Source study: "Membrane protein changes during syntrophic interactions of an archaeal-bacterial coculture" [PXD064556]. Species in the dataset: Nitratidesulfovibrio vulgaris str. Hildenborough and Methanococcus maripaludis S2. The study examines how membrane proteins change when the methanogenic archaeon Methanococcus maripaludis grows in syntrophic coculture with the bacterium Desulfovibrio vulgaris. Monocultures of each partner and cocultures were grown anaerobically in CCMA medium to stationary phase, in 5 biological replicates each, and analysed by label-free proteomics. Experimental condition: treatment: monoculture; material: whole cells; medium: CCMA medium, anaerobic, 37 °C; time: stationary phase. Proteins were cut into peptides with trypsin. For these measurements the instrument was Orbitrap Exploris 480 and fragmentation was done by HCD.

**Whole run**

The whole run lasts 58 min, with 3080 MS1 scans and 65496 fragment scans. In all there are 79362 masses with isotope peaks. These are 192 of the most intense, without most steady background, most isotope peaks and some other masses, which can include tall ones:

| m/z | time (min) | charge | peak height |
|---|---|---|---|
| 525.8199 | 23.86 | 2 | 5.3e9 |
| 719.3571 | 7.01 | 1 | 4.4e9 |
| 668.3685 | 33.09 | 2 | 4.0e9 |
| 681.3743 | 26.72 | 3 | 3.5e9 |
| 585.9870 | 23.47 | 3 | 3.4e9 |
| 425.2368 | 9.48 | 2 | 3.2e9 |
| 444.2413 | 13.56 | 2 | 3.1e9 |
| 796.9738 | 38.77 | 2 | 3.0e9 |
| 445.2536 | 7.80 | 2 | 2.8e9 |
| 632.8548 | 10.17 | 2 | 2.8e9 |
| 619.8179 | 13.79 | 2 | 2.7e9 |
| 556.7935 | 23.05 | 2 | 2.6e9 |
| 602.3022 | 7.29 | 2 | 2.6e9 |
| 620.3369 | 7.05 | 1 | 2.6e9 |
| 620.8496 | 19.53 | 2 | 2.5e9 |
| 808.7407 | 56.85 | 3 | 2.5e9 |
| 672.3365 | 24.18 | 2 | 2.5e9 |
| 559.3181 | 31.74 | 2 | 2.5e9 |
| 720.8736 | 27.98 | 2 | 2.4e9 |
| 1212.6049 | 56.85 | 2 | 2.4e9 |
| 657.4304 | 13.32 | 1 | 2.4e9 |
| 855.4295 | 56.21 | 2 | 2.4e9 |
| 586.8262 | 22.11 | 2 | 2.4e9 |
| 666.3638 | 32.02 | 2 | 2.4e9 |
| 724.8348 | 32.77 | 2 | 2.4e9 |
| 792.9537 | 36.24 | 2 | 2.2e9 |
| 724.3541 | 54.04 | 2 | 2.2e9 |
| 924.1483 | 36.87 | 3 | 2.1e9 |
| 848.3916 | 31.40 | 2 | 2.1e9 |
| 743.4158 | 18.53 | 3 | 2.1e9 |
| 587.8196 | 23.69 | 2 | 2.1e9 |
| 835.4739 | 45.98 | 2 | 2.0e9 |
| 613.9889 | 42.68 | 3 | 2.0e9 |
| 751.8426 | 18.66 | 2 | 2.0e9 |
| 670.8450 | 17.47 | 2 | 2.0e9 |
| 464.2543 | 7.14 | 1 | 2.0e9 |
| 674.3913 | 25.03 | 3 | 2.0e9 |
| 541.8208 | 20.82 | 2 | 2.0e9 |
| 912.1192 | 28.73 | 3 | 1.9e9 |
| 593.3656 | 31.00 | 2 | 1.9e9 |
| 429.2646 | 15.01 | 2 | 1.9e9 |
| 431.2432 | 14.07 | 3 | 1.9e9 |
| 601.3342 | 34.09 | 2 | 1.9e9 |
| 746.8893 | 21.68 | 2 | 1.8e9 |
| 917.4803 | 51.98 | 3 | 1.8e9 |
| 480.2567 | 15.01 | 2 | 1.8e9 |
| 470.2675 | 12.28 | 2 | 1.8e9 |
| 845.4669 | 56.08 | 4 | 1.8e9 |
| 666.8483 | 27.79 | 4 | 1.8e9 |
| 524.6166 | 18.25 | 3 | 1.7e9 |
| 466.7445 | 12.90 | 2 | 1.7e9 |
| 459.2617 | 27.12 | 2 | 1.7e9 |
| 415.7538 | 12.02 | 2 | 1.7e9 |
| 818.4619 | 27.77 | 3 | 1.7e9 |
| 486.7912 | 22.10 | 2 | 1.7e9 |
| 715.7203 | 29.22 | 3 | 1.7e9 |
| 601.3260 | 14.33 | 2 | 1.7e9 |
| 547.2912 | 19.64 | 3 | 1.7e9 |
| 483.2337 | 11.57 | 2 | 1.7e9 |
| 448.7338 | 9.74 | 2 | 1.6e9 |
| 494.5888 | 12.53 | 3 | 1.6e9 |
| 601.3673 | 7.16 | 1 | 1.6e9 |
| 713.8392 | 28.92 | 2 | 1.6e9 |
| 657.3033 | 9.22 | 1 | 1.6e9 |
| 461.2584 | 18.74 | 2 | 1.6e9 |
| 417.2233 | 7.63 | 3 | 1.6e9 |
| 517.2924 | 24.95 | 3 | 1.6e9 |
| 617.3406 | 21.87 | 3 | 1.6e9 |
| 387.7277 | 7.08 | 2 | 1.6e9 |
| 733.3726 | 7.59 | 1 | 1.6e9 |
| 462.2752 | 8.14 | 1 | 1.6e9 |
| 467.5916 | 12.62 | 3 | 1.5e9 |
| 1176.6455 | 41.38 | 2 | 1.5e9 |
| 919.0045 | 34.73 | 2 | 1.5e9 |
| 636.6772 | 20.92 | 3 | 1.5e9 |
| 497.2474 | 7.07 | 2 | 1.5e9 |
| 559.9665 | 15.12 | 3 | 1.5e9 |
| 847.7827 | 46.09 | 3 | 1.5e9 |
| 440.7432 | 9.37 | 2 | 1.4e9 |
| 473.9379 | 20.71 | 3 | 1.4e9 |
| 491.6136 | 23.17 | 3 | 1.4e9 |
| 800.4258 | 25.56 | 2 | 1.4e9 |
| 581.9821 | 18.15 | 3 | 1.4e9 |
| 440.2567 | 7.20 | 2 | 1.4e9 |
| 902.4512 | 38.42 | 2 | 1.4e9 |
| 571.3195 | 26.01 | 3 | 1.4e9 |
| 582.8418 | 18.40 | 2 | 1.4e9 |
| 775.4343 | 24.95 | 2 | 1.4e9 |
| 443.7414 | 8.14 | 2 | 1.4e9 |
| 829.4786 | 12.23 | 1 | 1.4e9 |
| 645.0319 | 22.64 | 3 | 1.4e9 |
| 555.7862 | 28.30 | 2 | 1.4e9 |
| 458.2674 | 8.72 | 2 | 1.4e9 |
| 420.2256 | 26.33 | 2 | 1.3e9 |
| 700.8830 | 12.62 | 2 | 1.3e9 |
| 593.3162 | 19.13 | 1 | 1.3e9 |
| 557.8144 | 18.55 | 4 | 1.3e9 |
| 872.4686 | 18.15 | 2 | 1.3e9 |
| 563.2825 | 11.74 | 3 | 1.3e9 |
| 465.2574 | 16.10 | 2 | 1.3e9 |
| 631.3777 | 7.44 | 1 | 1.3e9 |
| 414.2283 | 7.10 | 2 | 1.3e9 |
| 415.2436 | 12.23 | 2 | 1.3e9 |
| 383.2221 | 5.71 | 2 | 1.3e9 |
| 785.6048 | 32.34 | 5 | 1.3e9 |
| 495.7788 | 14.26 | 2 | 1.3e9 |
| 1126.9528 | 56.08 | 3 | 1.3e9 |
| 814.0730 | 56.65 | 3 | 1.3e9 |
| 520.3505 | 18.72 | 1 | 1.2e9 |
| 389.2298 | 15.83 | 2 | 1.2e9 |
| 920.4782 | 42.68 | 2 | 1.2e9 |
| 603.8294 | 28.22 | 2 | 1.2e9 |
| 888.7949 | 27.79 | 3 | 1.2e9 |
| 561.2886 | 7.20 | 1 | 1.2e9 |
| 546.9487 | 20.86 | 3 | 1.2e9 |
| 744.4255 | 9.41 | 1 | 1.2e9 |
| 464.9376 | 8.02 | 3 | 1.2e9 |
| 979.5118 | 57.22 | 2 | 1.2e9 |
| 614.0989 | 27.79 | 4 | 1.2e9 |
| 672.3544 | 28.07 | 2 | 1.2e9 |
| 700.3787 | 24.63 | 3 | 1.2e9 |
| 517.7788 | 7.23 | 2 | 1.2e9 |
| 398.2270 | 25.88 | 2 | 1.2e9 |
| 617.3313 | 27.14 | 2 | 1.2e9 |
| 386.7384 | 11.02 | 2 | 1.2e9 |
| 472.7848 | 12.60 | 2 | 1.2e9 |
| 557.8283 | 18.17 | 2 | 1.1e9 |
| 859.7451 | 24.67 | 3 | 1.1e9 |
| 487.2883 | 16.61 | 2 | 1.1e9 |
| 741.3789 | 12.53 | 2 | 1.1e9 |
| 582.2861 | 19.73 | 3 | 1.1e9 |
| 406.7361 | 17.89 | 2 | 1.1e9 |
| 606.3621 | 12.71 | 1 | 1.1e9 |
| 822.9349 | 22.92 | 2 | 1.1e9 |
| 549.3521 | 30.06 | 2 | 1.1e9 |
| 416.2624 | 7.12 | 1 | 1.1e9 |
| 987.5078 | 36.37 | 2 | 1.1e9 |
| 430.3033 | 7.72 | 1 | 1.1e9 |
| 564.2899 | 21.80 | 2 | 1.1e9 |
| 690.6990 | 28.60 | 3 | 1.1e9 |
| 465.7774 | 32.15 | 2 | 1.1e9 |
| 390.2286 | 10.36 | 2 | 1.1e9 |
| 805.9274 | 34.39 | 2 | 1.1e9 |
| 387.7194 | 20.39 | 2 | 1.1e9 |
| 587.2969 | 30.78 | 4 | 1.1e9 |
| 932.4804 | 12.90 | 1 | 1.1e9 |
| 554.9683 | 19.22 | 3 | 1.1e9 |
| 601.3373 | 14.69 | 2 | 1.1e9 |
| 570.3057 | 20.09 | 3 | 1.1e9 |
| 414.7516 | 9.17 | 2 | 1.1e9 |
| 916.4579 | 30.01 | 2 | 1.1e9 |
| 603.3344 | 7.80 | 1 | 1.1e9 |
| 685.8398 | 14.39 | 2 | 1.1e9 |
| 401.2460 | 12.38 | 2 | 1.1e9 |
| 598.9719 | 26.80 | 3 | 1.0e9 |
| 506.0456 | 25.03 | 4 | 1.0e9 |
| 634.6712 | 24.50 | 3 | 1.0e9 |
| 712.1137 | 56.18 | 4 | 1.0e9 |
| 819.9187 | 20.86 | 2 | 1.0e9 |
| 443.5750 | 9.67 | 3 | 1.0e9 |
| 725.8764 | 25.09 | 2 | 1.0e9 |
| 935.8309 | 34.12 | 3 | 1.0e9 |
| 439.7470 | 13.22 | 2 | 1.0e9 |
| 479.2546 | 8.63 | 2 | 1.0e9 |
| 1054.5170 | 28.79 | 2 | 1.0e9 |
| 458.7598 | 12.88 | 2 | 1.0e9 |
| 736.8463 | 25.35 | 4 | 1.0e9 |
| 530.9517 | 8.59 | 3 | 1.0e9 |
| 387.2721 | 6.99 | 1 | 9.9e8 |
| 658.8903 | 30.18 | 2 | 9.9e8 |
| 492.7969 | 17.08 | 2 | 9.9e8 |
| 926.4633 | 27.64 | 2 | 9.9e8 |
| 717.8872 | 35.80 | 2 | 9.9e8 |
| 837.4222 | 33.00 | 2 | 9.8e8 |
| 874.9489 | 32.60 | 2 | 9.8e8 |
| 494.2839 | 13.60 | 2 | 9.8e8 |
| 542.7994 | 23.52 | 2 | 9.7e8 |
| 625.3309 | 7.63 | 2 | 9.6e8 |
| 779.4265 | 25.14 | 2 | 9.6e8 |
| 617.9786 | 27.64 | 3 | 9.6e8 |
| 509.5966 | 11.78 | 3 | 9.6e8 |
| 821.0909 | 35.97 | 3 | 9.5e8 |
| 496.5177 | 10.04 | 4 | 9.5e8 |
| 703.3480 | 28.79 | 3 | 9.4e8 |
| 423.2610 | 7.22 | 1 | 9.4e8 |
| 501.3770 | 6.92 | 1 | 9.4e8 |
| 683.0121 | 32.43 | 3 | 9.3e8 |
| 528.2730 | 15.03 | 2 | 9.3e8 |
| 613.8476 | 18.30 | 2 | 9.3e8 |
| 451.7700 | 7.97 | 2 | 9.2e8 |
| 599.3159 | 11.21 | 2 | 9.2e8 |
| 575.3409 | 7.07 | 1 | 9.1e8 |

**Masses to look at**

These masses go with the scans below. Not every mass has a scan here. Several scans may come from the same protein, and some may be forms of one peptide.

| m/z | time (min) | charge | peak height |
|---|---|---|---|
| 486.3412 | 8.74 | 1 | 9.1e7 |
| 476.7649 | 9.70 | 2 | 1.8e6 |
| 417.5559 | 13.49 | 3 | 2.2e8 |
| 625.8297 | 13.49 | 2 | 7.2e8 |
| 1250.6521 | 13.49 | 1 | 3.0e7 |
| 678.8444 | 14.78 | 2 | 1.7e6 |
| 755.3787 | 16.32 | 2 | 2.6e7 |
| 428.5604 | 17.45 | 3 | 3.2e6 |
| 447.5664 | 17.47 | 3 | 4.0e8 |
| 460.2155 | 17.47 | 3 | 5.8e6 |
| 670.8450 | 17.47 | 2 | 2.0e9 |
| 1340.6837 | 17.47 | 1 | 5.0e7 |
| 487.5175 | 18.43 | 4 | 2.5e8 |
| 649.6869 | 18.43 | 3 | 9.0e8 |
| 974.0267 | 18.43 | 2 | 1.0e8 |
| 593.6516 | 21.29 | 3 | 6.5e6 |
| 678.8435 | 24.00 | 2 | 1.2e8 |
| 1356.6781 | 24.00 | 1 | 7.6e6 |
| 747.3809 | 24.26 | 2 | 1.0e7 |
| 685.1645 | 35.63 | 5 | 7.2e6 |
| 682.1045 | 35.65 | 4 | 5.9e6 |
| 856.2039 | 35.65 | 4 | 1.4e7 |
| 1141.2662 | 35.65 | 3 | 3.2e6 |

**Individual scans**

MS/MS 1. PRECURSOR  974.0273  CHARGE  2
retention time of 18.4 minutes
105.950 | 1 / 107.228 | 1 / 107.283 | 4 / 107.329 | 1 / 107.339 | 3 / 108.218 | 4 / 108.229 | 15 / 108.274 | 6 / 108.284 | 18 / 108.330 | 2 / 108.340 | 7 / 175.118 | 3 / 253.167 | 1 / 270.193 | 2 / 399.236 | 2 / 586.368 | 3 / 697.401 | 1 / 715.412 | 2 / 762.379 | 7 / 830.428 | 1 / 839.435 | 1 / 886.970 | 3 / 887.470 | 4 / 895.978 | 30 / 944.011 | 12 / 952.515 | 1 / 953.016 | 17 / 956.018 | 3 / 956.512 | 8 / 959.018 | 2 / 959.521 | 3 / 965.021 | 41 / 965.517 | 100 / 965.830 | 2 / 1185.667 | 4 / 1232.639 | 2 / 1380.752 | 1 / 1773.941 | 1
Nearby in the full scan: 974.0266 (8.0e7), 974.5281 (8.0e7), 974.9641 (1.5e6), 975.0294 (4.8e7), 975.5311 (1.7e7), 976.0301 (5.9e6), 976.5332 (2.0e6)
Ion assignments: y1 +R (175.118), y5 (586.368), y6 +E (715.412), y11 (1185.667), y15^2 (839.435), b2 +LR (270.193), b3 +E (399.236), b6 +YAE (762.379), b11 (1232.639), b16^2 (886.970), y6-H2O (697.401), y15-H2O^2 (830.428), b2-NH3 (253.167), parent-H2O^2 (965.021), parent-NH3^2 (965.517), b16^2+i (887.470)
Candidate: LREYAEGISGREQLAVR
Certainty: 90%
Next best: nothing close

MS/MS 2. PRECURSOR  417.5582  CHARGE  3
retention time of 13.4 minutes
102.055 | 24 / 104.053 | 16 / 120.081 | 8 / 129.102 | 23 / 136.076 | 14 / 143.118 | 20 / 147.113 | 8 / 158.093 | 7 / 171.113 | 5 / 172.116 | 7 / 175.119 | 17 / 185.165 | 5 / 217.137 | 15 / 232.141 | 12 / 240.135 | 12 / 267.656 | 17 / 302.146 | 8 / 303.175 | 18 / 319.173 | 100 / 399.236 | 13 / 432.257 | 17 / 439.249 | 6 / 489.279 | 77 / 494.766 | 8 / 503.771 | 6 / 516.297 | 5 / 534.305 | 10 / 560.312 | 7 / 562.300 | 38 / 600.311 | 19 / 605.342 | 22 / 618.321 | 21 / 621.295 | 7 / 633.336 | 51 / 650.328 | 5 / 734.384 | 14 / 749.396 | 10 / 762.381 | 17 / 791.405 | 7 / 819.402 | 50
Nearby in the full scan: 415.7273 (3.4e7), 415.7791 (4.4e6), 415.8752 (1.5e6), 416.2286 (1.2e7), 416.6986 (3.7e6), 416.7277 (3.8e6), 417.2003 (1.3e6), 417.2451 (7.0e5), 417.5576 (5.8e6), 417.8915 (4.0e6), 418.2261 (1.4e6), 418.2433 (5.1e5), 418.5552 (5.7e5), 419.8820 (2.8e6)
Compared with scan 1, the neutral mass is about 696.39 Da lighter. Recurring here: scan 1's b3, b6 and y1. Moved by the same mass: that scan's y11 to 489.279 (y5 here).
Ion assignments: y1 +R (175.119), y2 +G (232.141), y3 +S (319.173), y4 +I (432.257), y5 +G (489.279), y6 +E (618.321), b3 +LRE (399.236), b4 +Y (562.300), b5 +A (633.336), b6 +E (762.381), b7 +G (819.402), y1-NH3 (158.093), y3-NH3 (302.146), y6-H2O (600.311), a4 (534.305), a5 (605.342), a6 (734.384), a7 (791.405), int. GI-CO (143.118), int. GI (171.113), immonium E (102.055), immonium Y (136.076)
Candidate: LREYAEGISGR
Certainty: 99%
Next best: nothing close

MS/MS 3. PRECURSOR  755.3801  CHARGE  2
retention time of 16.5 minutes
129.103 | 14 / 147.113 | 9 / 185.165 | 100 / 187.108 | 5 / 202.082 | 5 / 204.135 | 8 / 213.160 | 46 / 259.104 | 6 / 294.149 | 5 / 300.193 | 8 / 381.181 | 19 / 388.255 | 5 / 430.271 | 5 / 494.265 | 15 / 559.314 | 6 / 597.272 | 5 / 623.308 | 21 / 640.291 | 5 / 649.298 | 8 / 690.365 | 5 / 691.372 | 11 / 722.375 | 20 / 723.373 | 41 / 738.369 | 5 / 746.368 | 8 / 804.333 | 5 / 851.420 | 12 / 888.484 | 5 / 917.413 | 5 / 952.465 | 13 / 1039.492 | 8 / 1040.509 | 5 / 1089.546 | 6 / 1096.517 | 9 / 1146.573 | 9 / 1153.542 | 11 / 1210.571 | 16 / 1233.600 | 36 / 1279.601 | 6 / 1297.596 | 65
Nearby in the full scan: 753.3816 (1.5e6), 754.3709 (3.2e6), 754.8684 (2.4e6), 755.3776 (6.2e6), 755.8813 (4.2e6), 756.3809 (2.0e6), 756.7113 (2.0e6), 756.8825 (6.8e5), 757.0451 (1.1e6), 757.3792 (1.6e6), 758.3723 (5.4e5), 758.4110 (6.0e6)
Ion assignments: y1 +K (147.113), y2 +M[Oxidation] (294.149), y3 +S (381.181), y4 +L (494.265), y5 +E (623.308), y6 +V (722.375), y7 +E (851.420), y8 +T (952.465), y9 +S (1039.492), y10 +G (1096.517), y11 +G (1153.542), y12 +G (1210.571), y13 +S (1297.596), y13^2 (649.298), b2 +IV (213.160), b3 +S (300.193), y1-H2O (129.103), y11-CH4SO (1089.546), y12-CH4SO (1146.573), y12-NH3^2 (597.272), y13-CH4SO (1233.600), y13-H2O^2 (640.291), a2 (185.165), parent-H2O^2 (746.368), int. VS (187.108), int. SGG (202.082), int. SGGG (259.104)
Candidate: IVSGGGSTEVELSM[Oxidation]K
Certainty: 99%
Next best: nothing close

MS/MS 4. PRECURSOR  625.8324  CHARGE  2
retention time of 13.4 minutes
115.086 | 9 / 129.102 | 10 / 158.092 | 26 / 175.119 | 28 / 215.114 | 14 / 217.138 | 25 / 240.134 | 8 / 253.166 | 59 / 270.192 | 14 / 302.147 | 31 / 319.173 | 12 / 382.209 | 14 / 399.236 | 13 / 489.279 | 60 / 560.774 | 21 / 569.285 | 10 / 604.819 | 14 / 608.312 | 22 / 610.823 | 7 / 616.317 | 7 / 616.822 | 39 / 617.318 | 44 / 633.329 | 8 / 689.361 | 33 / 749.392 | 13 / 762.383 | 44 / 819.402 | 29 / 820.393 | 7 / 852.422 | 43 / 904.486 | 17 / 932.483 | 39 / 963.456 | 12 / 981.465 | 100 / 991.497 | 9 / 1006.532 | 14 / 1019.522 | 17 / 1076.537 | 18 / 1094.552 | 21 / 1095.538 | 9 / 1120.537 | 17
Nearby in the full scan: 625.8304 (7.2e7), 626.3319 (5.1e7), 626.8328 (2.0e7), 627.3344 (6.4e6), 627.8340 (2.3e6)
Same neutral mass as scan 2, in a different charge state and at about the same time. Recurring here: scan 2's b3, b5, b6, b7, y1, y3 and y5.
Ion assignments: y1 +R (175.119), y3 +SG (319.173), y5 +GI (489.279), y7 +AE (689.361), y8 +Y (852.422), y9 +E (981.465), y10^2 +R (569.285), b2 +LR (270.192), b3 +E (399.236), b5 +YA (633.329), b6 +E (762.383), b7 +G (819.402), b8 +I (932.483), b9 +S (1019.522), b10 +G (1076.537), y1-NH3 (158.092), y2-NH3 (215.114), y3-NH3 (302.147), y9-H2O (963.456), y10-NH3 (1120.537), y10-NH3^2 (560.774), b2-NH3 (253.166), b3-NH3 (382.209), b5-NH3 (616.317), a8 (904.486), parent-H2O^2 (616.822), parent-NH3^2 (617.318)
Candidate: LREYAEGISGR
Certainty: 99%
Next best: nothing close

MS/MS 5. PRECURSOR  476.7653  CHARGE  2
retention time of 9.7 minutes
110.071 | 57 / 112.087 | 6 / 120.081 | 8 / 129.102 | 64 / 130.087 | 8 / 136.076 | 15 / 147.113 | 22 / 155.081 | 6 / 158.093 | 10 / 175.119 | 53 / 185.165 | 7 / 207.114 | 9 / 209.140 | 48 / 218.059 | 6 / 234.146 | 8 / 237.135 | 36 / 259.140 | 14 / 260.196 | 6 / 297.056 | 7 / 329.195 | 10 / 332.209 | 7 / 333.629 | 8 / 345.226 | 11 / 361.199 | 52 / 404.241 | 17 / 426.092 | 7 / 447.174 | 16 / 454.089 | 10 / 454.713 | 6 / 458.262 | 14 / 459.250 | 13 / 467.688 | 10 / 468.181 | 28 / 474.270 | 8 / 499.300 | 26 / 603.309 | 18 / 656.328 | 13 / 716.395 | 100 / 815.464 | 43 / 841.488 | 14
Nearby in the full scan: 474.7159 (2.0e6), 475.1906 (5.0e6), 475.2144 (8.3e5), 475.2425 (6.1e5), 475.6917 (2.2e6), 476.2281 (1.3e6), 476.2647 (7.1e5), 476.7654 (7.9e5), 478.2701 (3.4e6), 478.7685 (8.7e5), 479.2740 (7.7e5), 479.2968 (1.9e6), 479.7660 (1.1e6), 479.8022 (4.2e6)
Ion assignments: y1 +R (175.119), y3 +VA (345.226), y4 +E (474.270), y5 +E (603.309), y6 +I (716.395), y7 +V (815.464), b2 +HV (237.135), y1-NH3 (158.093), b3-H2O (332.209), a2 (209.140), immonium H (110.071), immonium R-NH3 (112.087)
Candidate: HVIEEVAR
Certainty: 99%
Next best: nothing close

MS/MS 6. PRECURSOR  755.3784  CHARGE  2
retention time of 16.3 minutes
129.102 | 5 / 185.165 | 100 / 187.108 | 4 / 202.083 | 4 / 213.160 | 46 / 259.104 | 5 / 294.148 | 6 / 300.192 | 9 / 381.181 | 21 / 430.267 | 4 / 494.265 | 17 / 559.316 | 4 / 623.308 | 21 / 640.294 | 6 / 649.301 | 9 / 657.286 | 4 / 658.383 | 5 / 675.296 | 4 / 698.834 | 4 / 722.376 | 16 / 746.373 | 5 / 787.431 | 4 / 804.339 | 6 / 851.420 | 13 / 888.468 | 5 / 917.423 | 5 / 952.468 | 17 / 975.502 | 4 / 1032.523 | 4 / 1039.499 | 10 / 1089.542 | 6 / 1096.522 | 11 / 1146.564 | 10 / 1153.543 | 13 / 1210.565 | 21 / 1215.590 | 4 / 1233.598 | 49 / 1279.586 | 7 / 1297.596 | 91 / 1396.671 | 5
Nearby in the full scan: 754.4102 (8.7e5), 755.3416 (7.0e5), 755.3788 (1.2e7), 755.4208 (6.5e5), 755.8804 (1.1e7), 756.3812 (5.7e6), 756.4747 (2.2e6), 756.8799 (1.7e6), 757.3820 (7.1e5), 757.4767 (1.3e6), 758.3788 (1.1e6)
Same precursor as scan 3 and at about the same time. Shared peaks include that scan's y7, y8, y9, y10, y11, y12, y13 and y13^2.
Ion assignments: y2 +M[Oxidation]K (294.148), y3 +S (381.181), y4 +L (494.265), y5 +E (623.308), y6 +V (722.376), y7 +E (851.420), y8 +T (952.468), y9 +S (1039.499), y10 +G (1096.522), y11 +G (1153.543), y12 +G (1210.565), y13 +S (1297.596), y13^2 (649.301), y14 +V (1396.671), y14^2 (698.834), b2 +IV (213.160), b3 +S (300.192), y1-H2O (129.102), y4-CH4SO (430.267), y8-CH4SO (888.468), y9-CH4SO (975.502), y10-CH4SO (1032.523), y11-CH4SO (1089.542), y12-CH4SO (1146.564), y13-CH4SO (1233.598), y13-H2O (1279.586), y13-H2O^2 (640.294), a2 (185.165), parent-H2O^2 (746.373), int. VS (187.108), int. SGG (202.083), int. SGGG (259.104)
Candidate: IVSGGGSTEVELSM[Oxidation]K
Certainty: 99%
Next best: nothing close

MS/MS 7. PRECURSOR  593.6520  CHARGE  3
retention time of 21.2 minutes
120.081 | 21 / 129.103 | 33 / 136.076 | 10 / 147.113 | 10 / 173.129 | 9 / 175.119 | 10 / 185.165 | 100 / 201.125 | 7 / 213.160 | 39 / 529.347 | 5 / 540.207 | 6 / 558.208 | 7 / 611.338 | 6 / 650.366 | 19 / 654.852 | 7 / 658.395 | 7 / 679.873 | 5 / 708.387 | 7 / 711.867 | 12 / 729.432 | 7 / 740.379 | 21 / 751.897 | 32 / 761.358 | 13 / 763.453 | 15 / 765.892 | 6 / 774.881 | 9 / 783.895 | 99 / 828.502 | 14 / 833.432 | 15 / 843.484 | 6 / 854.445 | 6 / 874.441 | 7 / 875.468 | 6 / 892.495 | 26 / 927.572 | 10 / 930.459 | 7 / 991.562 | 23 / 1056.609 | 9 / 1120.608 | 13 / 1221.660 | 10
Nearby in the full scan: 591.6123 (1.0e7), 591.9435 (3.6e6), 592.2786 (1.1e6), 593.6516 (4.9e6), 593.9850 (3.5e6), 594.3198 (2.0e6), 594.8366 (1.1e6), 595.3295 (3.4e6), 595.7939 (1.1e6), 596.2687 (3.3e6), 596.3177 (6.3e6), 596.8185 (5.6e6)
Compared with scan 3, the neutral mass is about 269.19 Da heavier. Shared peaks include scan 3's b2. Shifted by that mass: scan 3's y3 to 650.366 (y5 here), y4 to 763.453 (y6 here), y5 to 892.495 (y7 here), y6 to 991.562 (y8 here), y7 to 1120.608 (y9 here).
Ion assignments: y1 +R (175.119), y5 (650.366), y6 +L (763.453), y7 +E (892.495), y8 +V (991.562), y9 +E (1120.608), y10 +T (1221.660), y10^2 (611.338), y11^2 +S (654.852), y13^2 +GG (711.867), y14^2 +G (740.379), y15^2 +S (783.895), y16^2 +V (833.432), b2 +IV (213.160), y7-CH4SO (828.502), y7-NH3 (875.468), y9-CH4SO (1056.609), y13-CH4SO^2 (679.873), y15-CH4SO^2 (751.897), a2 (185.165), int. LS-CO (173.129), int. LS (201.125)
Candidate: IVSGGGSTEVELSM[Oxidation]KLR
Certainty: 99%
Next best: nothing close

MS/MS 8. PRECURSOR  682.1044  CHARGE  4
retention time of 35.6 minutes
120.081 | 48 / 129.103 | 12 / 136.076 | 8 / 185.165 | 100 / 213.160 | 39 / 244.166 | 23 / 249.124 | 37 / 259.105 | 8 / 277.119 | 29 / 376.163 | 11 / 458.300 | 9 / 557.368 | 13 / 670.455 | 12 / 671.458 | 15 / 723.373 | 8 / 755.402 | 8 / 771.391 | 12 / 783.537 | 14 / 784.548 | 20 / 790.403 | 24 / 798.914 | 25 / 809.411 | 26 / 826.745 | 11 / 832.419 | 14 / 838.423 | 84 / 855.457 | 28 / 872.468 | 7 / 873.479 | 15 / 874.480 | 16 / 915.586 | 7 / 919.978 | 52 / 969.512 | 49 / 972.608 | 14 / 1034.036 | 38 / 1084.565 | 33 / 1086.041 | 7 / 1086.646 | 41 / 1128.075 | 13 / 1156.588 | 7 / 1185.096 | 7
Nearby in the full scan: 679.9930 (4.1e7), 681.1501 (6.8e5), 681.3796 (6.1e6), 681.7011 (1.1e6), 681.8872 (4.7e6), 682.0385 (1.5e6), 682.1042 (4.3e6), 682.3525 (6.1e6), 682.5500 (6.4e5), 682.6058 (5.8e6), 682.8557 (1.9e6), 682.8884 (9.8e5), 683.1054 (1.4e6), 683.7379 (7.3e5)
Relative to scan 7, this peptide measures about 946.45 Da heavier. Shared peaks include scan 7's b2. Shifted by that mass, divided by the ion's charge: that scan's y10^2 to 1084.565 (y19^2 here), y11^2 to 1128.075 (y20^2 here), y13^2 to 1185.096 (y22^2 here).
Ion assignments: y13^2 (755.402), y14^2 +S (798.914), y15^2 +L (855.457), y16^2 +E (919.978), y17^2 +V (969.512), y18^2 +E (1034.036), y19^2 +T (1084.565), y19^3 (723.373), y20^2 +S (1128.075), y21^2 +G (1156.588), y21^3 (771.391), y22^2 +G (1185.096), y22^3 (790.403), y23^3 +G (809.411), y24^3 +S (838.423), b2 +IV (213.160), a2 (185.165), int. SGGG (259.105), immonium Y (136.076)
Candidate: IVSGGGSTEVELSMKLREYAEGISGR
Certainty: 90%
Next best: nothing close
Apparently also in the isolation window: FENGMLIVTLPK [z=2] - y2 (244.166), b2 (277.119), y4 (458.300), y5 (557.368), y6 (670.455), y7 (783.537)

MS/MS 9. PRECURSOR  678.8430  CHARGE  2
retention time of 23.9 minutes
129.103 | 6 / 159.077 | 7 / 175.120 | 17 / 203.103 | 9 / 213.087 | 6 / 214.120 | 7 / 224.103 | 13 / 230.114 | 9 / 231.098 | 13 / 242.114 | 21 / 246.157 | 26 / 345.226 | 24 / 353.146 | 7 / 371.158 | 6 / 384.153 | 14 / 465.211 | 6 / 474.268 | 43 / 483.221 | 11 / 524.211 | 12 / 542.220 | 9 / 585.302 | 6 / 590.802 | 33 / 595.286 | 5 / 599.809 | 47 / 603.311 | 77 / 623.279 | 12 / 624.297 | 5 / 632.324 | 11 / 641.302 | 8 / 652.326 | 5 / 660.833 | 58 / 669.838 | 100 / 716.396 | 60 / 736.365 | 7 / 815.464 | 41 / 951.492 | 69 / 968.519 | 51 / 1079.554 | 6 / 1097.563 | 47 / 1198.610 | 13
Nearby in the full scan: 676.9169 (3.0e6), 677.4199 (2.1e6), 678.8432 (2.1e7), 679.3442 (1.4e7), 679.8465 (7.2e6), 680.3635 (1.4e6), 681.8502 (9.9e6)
Compared with scan 5, the neutral mass is about 404.16 Da heavier. Shared peaks include scan 5's y1, y3, y4, y5, y6 and y7.
Ion assignments: y1 +R (175.120), y2 +A (246.157), y3 +V (345.226), y4 +E (474.268), y5 +E (603.311), y6 +I (716.396), y7 +V (815.464), y8 +H[Oxidation] (968.519), y9 +E (1097.563), y10 +T (1198.610), y10^2 (599.809), b2 +GT (159.077), b5 +TEH[Oxidation] (542.220), y5-H2O (585.302), y8-NH3 (951.492), y9-H2O (1079.554), y10-H2O^2 (590.802), b3-H2O (242.114), b4-H2O (371.158), b5-H2O (524.211), b6-H2O (623.279), b7-H2O (736.365), parent-H2O^2 (669.838), int. TT (203.103), int. TE-H2O (213.087), int. TE (231.098), int. TEH[Oxidation] (384.153), int. TEH[Oxidation]V (483.221)
Candidate: GTTEH[Oxidation]VIEEVAR
Certainty: 90%
Next best: nothing close

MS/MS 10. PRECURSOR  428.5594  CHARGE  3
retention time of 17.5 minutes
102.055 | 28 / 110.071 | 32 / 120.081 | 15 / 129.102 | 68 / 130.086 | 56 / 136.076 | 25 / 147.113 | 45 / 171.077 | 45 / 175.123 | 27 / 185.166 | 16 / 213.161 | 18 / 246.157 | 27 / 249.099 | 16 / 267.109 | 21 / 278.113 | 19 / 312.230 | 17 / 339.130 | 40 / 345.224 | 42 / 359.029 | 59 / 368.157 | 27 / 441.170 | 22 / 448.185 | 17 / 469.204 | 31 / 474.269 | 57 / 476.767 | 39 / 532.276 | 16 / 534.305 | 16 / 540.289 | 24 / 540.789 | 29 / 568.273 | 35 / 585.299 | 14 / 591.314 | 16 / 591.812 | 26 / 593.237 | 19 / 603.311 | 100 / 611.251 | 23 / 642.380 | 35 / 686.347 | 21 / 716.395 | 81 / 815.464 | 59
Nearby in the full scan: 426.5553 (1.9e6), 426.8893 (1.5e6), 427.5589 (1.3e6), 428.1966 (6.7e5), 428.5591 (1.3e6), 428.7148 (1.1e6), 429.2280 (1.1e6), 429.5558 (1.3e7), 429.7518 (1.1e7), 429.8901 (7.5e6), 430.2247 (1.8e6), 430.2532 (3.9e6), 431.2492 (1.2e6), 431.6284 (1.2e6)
Compared with scan 5, this peptide measures about 331.14 Da heavier. Shared peaks include that scan's y3, y4, y5, y6 and y7. Shifted by that mass: scan 5's b2 to 568.273 (b5 here).
Ion assignments: y2 +AR (246.157), y3 +V (345.224), y4 +E (474.269), y5 +E (603.311), y6 +I (716.395), y7 +V (815.464), y8^2 +H (476.767), y10^2 +TE (591.812), b4 (469.204), b5 +V (568.273), y5-H2O (585.299), y9-H2O^2 (532.276), int. VI-CO (185.166), int. VI (213.161), int. EH-H2O (249.099), int. EH (267.109), int. TEH (368.157), immonium E (102.055), immonium H (110.071)
Candidate: TTEHVIEEVAR
Certainty: 99%
Next best: nothing close

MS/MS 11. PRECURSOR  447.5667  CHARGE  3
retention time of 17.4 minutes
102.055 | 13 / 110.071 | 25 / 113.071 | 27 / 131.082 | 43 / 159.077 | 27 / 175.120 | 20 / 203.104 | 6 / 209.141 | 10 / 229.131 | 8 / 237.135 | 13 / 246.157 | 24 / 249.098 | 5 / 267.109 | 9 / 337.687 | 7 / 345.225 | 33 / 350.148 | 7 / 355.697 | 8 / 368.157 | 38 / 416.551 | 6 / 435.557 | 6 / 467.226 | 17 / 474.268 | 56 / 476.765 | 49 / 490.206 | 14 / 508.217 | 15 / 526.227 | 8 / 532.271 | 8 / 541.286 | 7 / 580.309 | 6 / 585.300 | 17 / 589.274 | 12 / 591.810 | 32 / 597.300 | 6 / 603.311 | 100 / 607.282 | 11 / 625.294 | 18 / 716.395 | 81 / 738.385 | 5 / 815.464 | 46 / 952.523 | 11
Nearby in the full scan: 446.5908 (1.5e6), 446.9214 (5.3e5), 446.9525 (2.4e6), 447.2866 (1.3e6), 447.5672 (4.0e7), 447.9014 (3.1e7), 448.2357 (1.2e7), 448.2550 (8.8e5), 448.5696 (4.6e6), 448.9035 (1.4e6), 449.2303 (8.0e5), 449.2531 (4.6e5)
Against scan 9, this peptide measures about 15.99 Da lighter. Recurring here: that scan's b2, y1, y2, y3, y4, y5, y6 and y7. Shifted by that mass, divided by the ion's charge: scan 9's b5 to 526.227, y8 to 952.523, y10^2 to 591.810.
Ion assignments: y1 +R (175.120), y2 +A (246.157), y3 +V (345.225), y4 +E (474.268), y5 +E (603.311), y6 +I (716.395), y7 +V (815.464), y8 +H (952.523), y8^2 (476.765), y9^2 +E (541.286), y10^2 +T (591.810), b2 +GT (159.077), b5 +TEH (526.227), b6 +V (625.294), b7 +I (738.385), y2-NH3 (229.131), y5-H2O (585.300), b5-H2O (508.217), b6-H2O (607.282), a2 (131.082), a6 (597.300), int. TT (203.104), int. HV-CO (209.141), int. HV (237.135), int. EH-H2O (249.098), int. EH (267.109), int. TEH-H2O (350.148), int. TEH (368.157), int. TEHV (467.226), immonium E (102.055), immonium H (110.071)
Candidate: GTTEHVIEEVAR
Certainty: 99%
Next best: nothing close

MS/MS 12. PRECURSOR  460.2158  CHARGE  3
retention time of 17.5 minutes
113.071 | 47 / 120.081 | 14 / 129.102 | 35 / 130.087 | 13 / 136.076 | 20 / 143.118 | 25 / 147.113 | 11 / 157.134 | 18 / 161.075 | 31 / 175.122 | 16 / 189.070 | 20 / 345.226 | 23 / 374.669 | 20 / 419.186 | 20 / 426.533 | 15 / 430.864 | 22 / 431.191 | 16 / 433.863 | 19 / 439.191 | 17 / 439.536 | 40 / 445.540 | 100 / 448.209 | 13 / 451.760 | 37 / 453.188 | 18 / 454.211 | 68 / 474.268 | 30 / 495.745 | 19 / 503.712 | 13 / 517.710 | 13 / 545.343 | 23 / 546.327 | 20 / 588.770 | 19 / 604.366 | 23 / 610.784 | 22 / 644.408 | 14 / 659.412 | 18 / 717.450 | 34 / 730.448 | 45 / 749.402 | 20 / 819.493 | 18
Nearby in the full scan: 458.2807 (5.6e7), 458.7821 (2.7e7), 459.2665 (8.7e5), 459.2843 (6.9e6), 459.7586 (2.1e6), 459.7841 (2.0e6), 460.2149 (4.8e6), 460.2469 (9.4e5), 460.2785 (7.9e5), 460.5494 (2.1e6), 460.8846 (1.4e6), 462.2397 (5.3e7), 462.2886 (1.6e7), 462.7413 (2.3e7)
Ion assignments: y1 +R (175.122), y3 +VA (345.226), y4 +E (474.268), y10^2 (610.784), b8^2 (453.188), b9^2 +E (517.710), parent-H2O^3 (454.211)
Candidate: GTTEHVIEEVAR with a calcium ion in place of two protons (+37.947 Da) (unlocalised)
Certainty: 30%
Next best: nothing close

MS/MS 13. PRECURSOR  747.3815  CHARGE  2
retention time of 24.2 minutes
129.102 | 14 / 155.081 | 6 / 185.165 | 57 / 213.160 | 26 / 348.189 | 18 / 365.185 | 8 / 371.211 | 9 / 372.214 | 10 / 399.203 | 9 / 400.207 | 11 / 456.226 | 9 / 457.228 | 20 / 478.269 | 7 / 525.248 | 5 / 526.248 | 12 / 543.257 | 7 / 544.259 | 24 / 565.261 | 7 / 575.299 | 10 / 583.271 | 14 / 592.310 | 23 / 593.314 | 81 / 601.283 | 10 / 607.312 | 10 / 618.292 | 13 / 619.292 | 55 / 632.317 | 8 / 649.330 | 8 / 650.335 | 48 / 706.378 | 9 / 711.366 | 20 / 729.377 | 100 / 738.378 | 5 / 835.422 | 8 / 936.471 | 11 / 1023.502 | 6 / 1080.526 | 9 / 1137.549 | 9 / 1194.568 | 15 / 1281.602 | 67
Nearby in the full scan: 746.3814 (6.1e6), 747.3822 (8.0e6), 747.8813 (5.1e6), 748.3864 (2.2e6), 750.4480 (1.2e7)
Against scan 6, this peptide measures about 15.99 Da lighter. Shared peaks include scan 6's b2. Shifted by that mass: that scan's y3 to 365.185, y4 to 478.269, y5 to 607.312, y6 to 706.378, y7 to 835.422.
Ion assignments: y3 +SMK (365.185), y4 +L (478.269), y5 +E (607.312), y6 +V (706.378), y7 +E (835.422), y8 +T (936.471), y9 +S (1023.502), y10 +G (1080.526), y11 +G (1137.549), y12 +G (1194.568), y13 +S (1281.602), b2 +IV (213.160), y1-H2O (129.102), a2 (185.165), parent-H2O^2 (738.378)
Candidate: IVSGGGSTEVELSMK
Certainty: 99%
Next best: nothing close

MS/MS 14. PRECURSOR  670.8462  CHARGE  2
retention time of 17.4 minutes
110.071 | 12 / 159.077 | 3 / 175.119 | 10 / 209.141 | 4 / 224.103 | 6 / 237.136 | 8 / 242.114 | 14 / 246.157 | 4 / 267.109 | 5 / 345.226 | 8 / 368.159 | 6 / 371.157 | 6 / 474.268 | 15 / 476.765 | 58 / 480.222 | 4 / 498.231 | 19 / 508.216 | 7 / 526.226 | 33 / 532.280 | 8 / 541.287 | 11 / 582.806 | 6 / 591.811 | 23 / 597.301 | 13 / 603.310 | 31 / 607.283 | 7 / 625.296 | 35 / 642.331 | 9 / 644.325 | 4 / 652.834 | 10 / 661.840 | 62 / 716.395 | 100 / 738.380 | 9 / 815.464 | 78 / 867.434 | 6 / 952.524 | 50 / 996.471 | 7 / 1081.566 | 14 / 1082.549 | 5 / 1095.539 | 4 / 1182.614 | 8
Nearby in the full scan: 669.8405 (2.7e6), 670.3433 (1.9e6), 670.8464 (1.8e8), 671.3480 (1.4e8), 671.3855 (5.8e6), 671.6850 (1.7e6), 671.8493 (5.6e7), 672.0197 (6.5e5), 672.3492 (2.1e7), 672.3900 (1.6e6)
Same neutral mass as scan 11, at another charge and at about the same time. Shared peaks include that scan's y4, y5, y6, y7, y8, y8^2, y9^2 and y10^2.
Ion assignments: y1 +R (175.119), y2 +A (246.157), y3 +V (345.226), y4 +E (474.268), y5 +E (603.310), y6 +I (716.395), y7 +V (815.464), y8 +H (952.524), y8^2 (476.765), y9 +E (1081.566), y9^2 (541.287), y10 +T (1182.614), y10^2 (591.811), y11^2 +T (642.331), b2 +GT (159.077), b5 +TEH (526.226), b6 +V (625.296), b7 +I (738.380), b9 +EE (996.471), b10 +V (1095.539), y9-H2O^2 (532.280), y10-H2O^2 (582.806), b3-H2O (242.114), b4-H2O (371.157), b5-H2O (508.216), b6-H2O (607.283), a5 (498.231), a6 (597.301), parent-H2O^2 (661.840), int. HV-CO (209.141), int. HV (237.136), int. EH (267.109), int. TEH (368.159), immonium H (110.071)
Candidate: GTTEHVIEEVAR
Certainty: 99%
Next best: nothing close

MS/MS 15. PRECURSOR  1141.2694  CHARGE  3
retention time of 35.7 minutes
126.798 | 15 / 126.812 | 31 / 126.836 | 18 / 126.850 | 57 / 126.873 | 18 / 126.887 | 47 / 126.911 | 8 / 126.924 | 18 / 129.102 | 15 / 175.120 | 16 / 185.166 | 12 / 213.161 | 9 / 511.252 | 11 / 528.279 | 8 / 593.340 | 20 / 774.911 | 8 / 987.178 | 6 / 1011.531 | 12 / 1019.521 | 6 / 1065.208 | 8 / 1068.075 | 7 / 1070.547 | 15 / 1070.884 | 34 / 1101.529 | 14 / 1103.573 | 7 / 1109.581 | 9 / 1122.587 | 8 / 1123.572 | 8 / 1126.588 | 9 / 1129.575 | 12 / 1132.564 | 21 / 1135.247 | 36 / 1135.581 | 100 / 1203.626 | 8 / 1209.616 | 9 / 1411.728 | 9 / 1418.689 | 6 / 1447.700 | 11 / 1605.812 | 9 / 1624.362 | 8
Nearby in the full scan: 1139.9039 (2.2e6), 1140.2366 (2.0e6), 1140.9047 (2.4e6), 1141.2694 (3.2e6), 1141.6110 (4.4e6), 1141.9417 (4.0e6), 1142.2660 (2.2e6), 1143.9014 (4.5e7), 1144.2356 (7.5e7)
Ion assignments: y1 +R (175.120), y11^2 (593.340), y14^2 +YAE (774.911), y30^3 (1070.547), y31^3 +V (1103.573), b2 +IV (213.161), b12 (1129.575), b31^2 (1624.362), a2 (185.166), parent-H2O^3 (1135.247), parent-NH3^3 (1135.581), y30^3+i (1070.884)
Candidate: IVSGGGSTEVELSMKLREYAEGISGREQLAVR
Certainty: 90%
Next best: nothing close

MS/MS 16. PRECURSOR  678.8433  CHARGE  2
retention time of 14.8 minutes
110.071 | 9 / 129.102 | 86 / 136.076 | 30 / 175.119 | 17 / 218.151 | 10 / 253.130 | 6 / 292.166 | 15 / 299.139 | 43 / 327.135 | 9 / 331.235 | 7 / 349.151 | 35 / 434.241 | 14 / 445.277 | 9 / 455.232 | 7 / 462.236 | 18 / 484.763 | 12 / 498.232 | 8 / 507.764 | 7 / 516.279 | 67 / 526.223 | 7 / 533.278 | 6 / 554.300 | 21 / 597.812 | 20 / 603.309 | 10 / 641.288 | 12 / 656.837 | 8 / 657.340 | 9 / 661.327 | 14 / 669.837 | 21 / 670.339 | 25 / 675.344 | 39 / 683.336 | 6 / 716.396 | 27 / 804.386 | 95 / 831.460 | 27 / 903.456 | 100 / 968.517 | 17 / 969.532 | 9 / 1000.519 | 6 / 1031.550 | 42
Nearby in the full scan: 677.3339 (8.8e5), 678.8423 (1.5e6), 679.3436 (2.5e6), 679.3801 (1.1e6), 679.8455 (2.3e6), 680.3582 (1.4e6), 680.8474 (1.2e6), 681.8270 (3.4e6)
Ion assignments: -
Candidate: unassigned

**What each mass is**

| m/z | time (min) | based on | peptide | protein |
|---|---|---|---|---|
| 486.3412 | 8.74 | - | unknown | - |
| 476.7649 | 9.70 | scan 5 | HVIEEVAR | groL |
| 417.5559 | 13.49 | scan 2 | LREYAEGISGR | groL |
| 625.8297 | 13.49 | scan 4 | LREYAEGISGR | groL |
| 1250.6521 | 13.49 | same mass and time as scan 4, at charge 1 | LREYAEGISGR | groL |
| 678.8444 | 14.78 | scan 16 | unknown | - |
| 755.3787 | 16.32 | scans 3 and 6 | IVSGGGSTEVELSM[Oxidation]K | groL |
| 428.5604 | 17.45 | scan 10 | TTEHVIEEVAR | groL |
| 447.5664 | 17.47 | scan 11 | GTTEHVIEEVAR | groL |
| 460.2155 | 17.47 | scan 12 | GTTEHVIEEVAR + a calcium ion in place of two protons (+37.947 Da) (site open) (only a guess) | groL, if the peptide is right |
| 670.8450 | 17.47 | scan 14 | GTTEHVIEEVAR | groL |
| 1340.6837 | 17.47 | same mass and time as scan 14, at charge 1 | GTTEHVIEEVAR | groL |
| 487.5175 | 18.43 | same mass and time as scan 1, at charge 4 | LREYAEGISGREQLAVR | groL |
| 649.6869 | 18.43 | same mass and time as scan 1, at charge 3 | LREYAEGISGREQLAVR | groL |
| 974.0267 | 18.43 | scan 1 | LREYAEGISGREQLAVR | groL |
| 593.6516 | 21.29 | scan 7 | IVSGGGSTEVELSM[Oxidation]KLR | groL |
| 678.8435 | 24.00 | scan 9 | GTTEH[Oxidation]VIEEVAR | groL |
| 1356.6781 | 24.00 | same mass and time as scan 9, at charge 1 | GTTEH[Oxidation]VIEEVAR | groL |
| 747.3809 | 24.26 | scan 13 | IVSGGGSTEVELSMK | groL |
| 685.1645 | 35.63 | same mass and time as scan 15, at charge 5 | IVSGGGSTEVELSMKLREYAEGISGREQLAVR | groL |
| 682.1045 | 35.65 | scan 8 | IVSGGGSTEVELSMKLREYAEGISGR | groL |
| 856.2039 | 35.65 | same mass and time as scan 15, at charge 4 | IVSGGGSTEVELSMKLREYAEGISGREQLAVR | groL |
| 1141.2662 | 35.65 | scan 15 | IVSGGGSTEVELSMKLREYAEGISGREQLAVR | groL |

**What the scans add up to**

- Scans 1, 2, 3, 4, 5, 6, 7, 8, 9, 10, 11, 13, 14 and 15: 9 peptides of Thermosome subunit (groL, A0A2L1CBG1). These scans cover residues 371-382 and 400-431 of its 543 residues. Scan 12 may belong here too.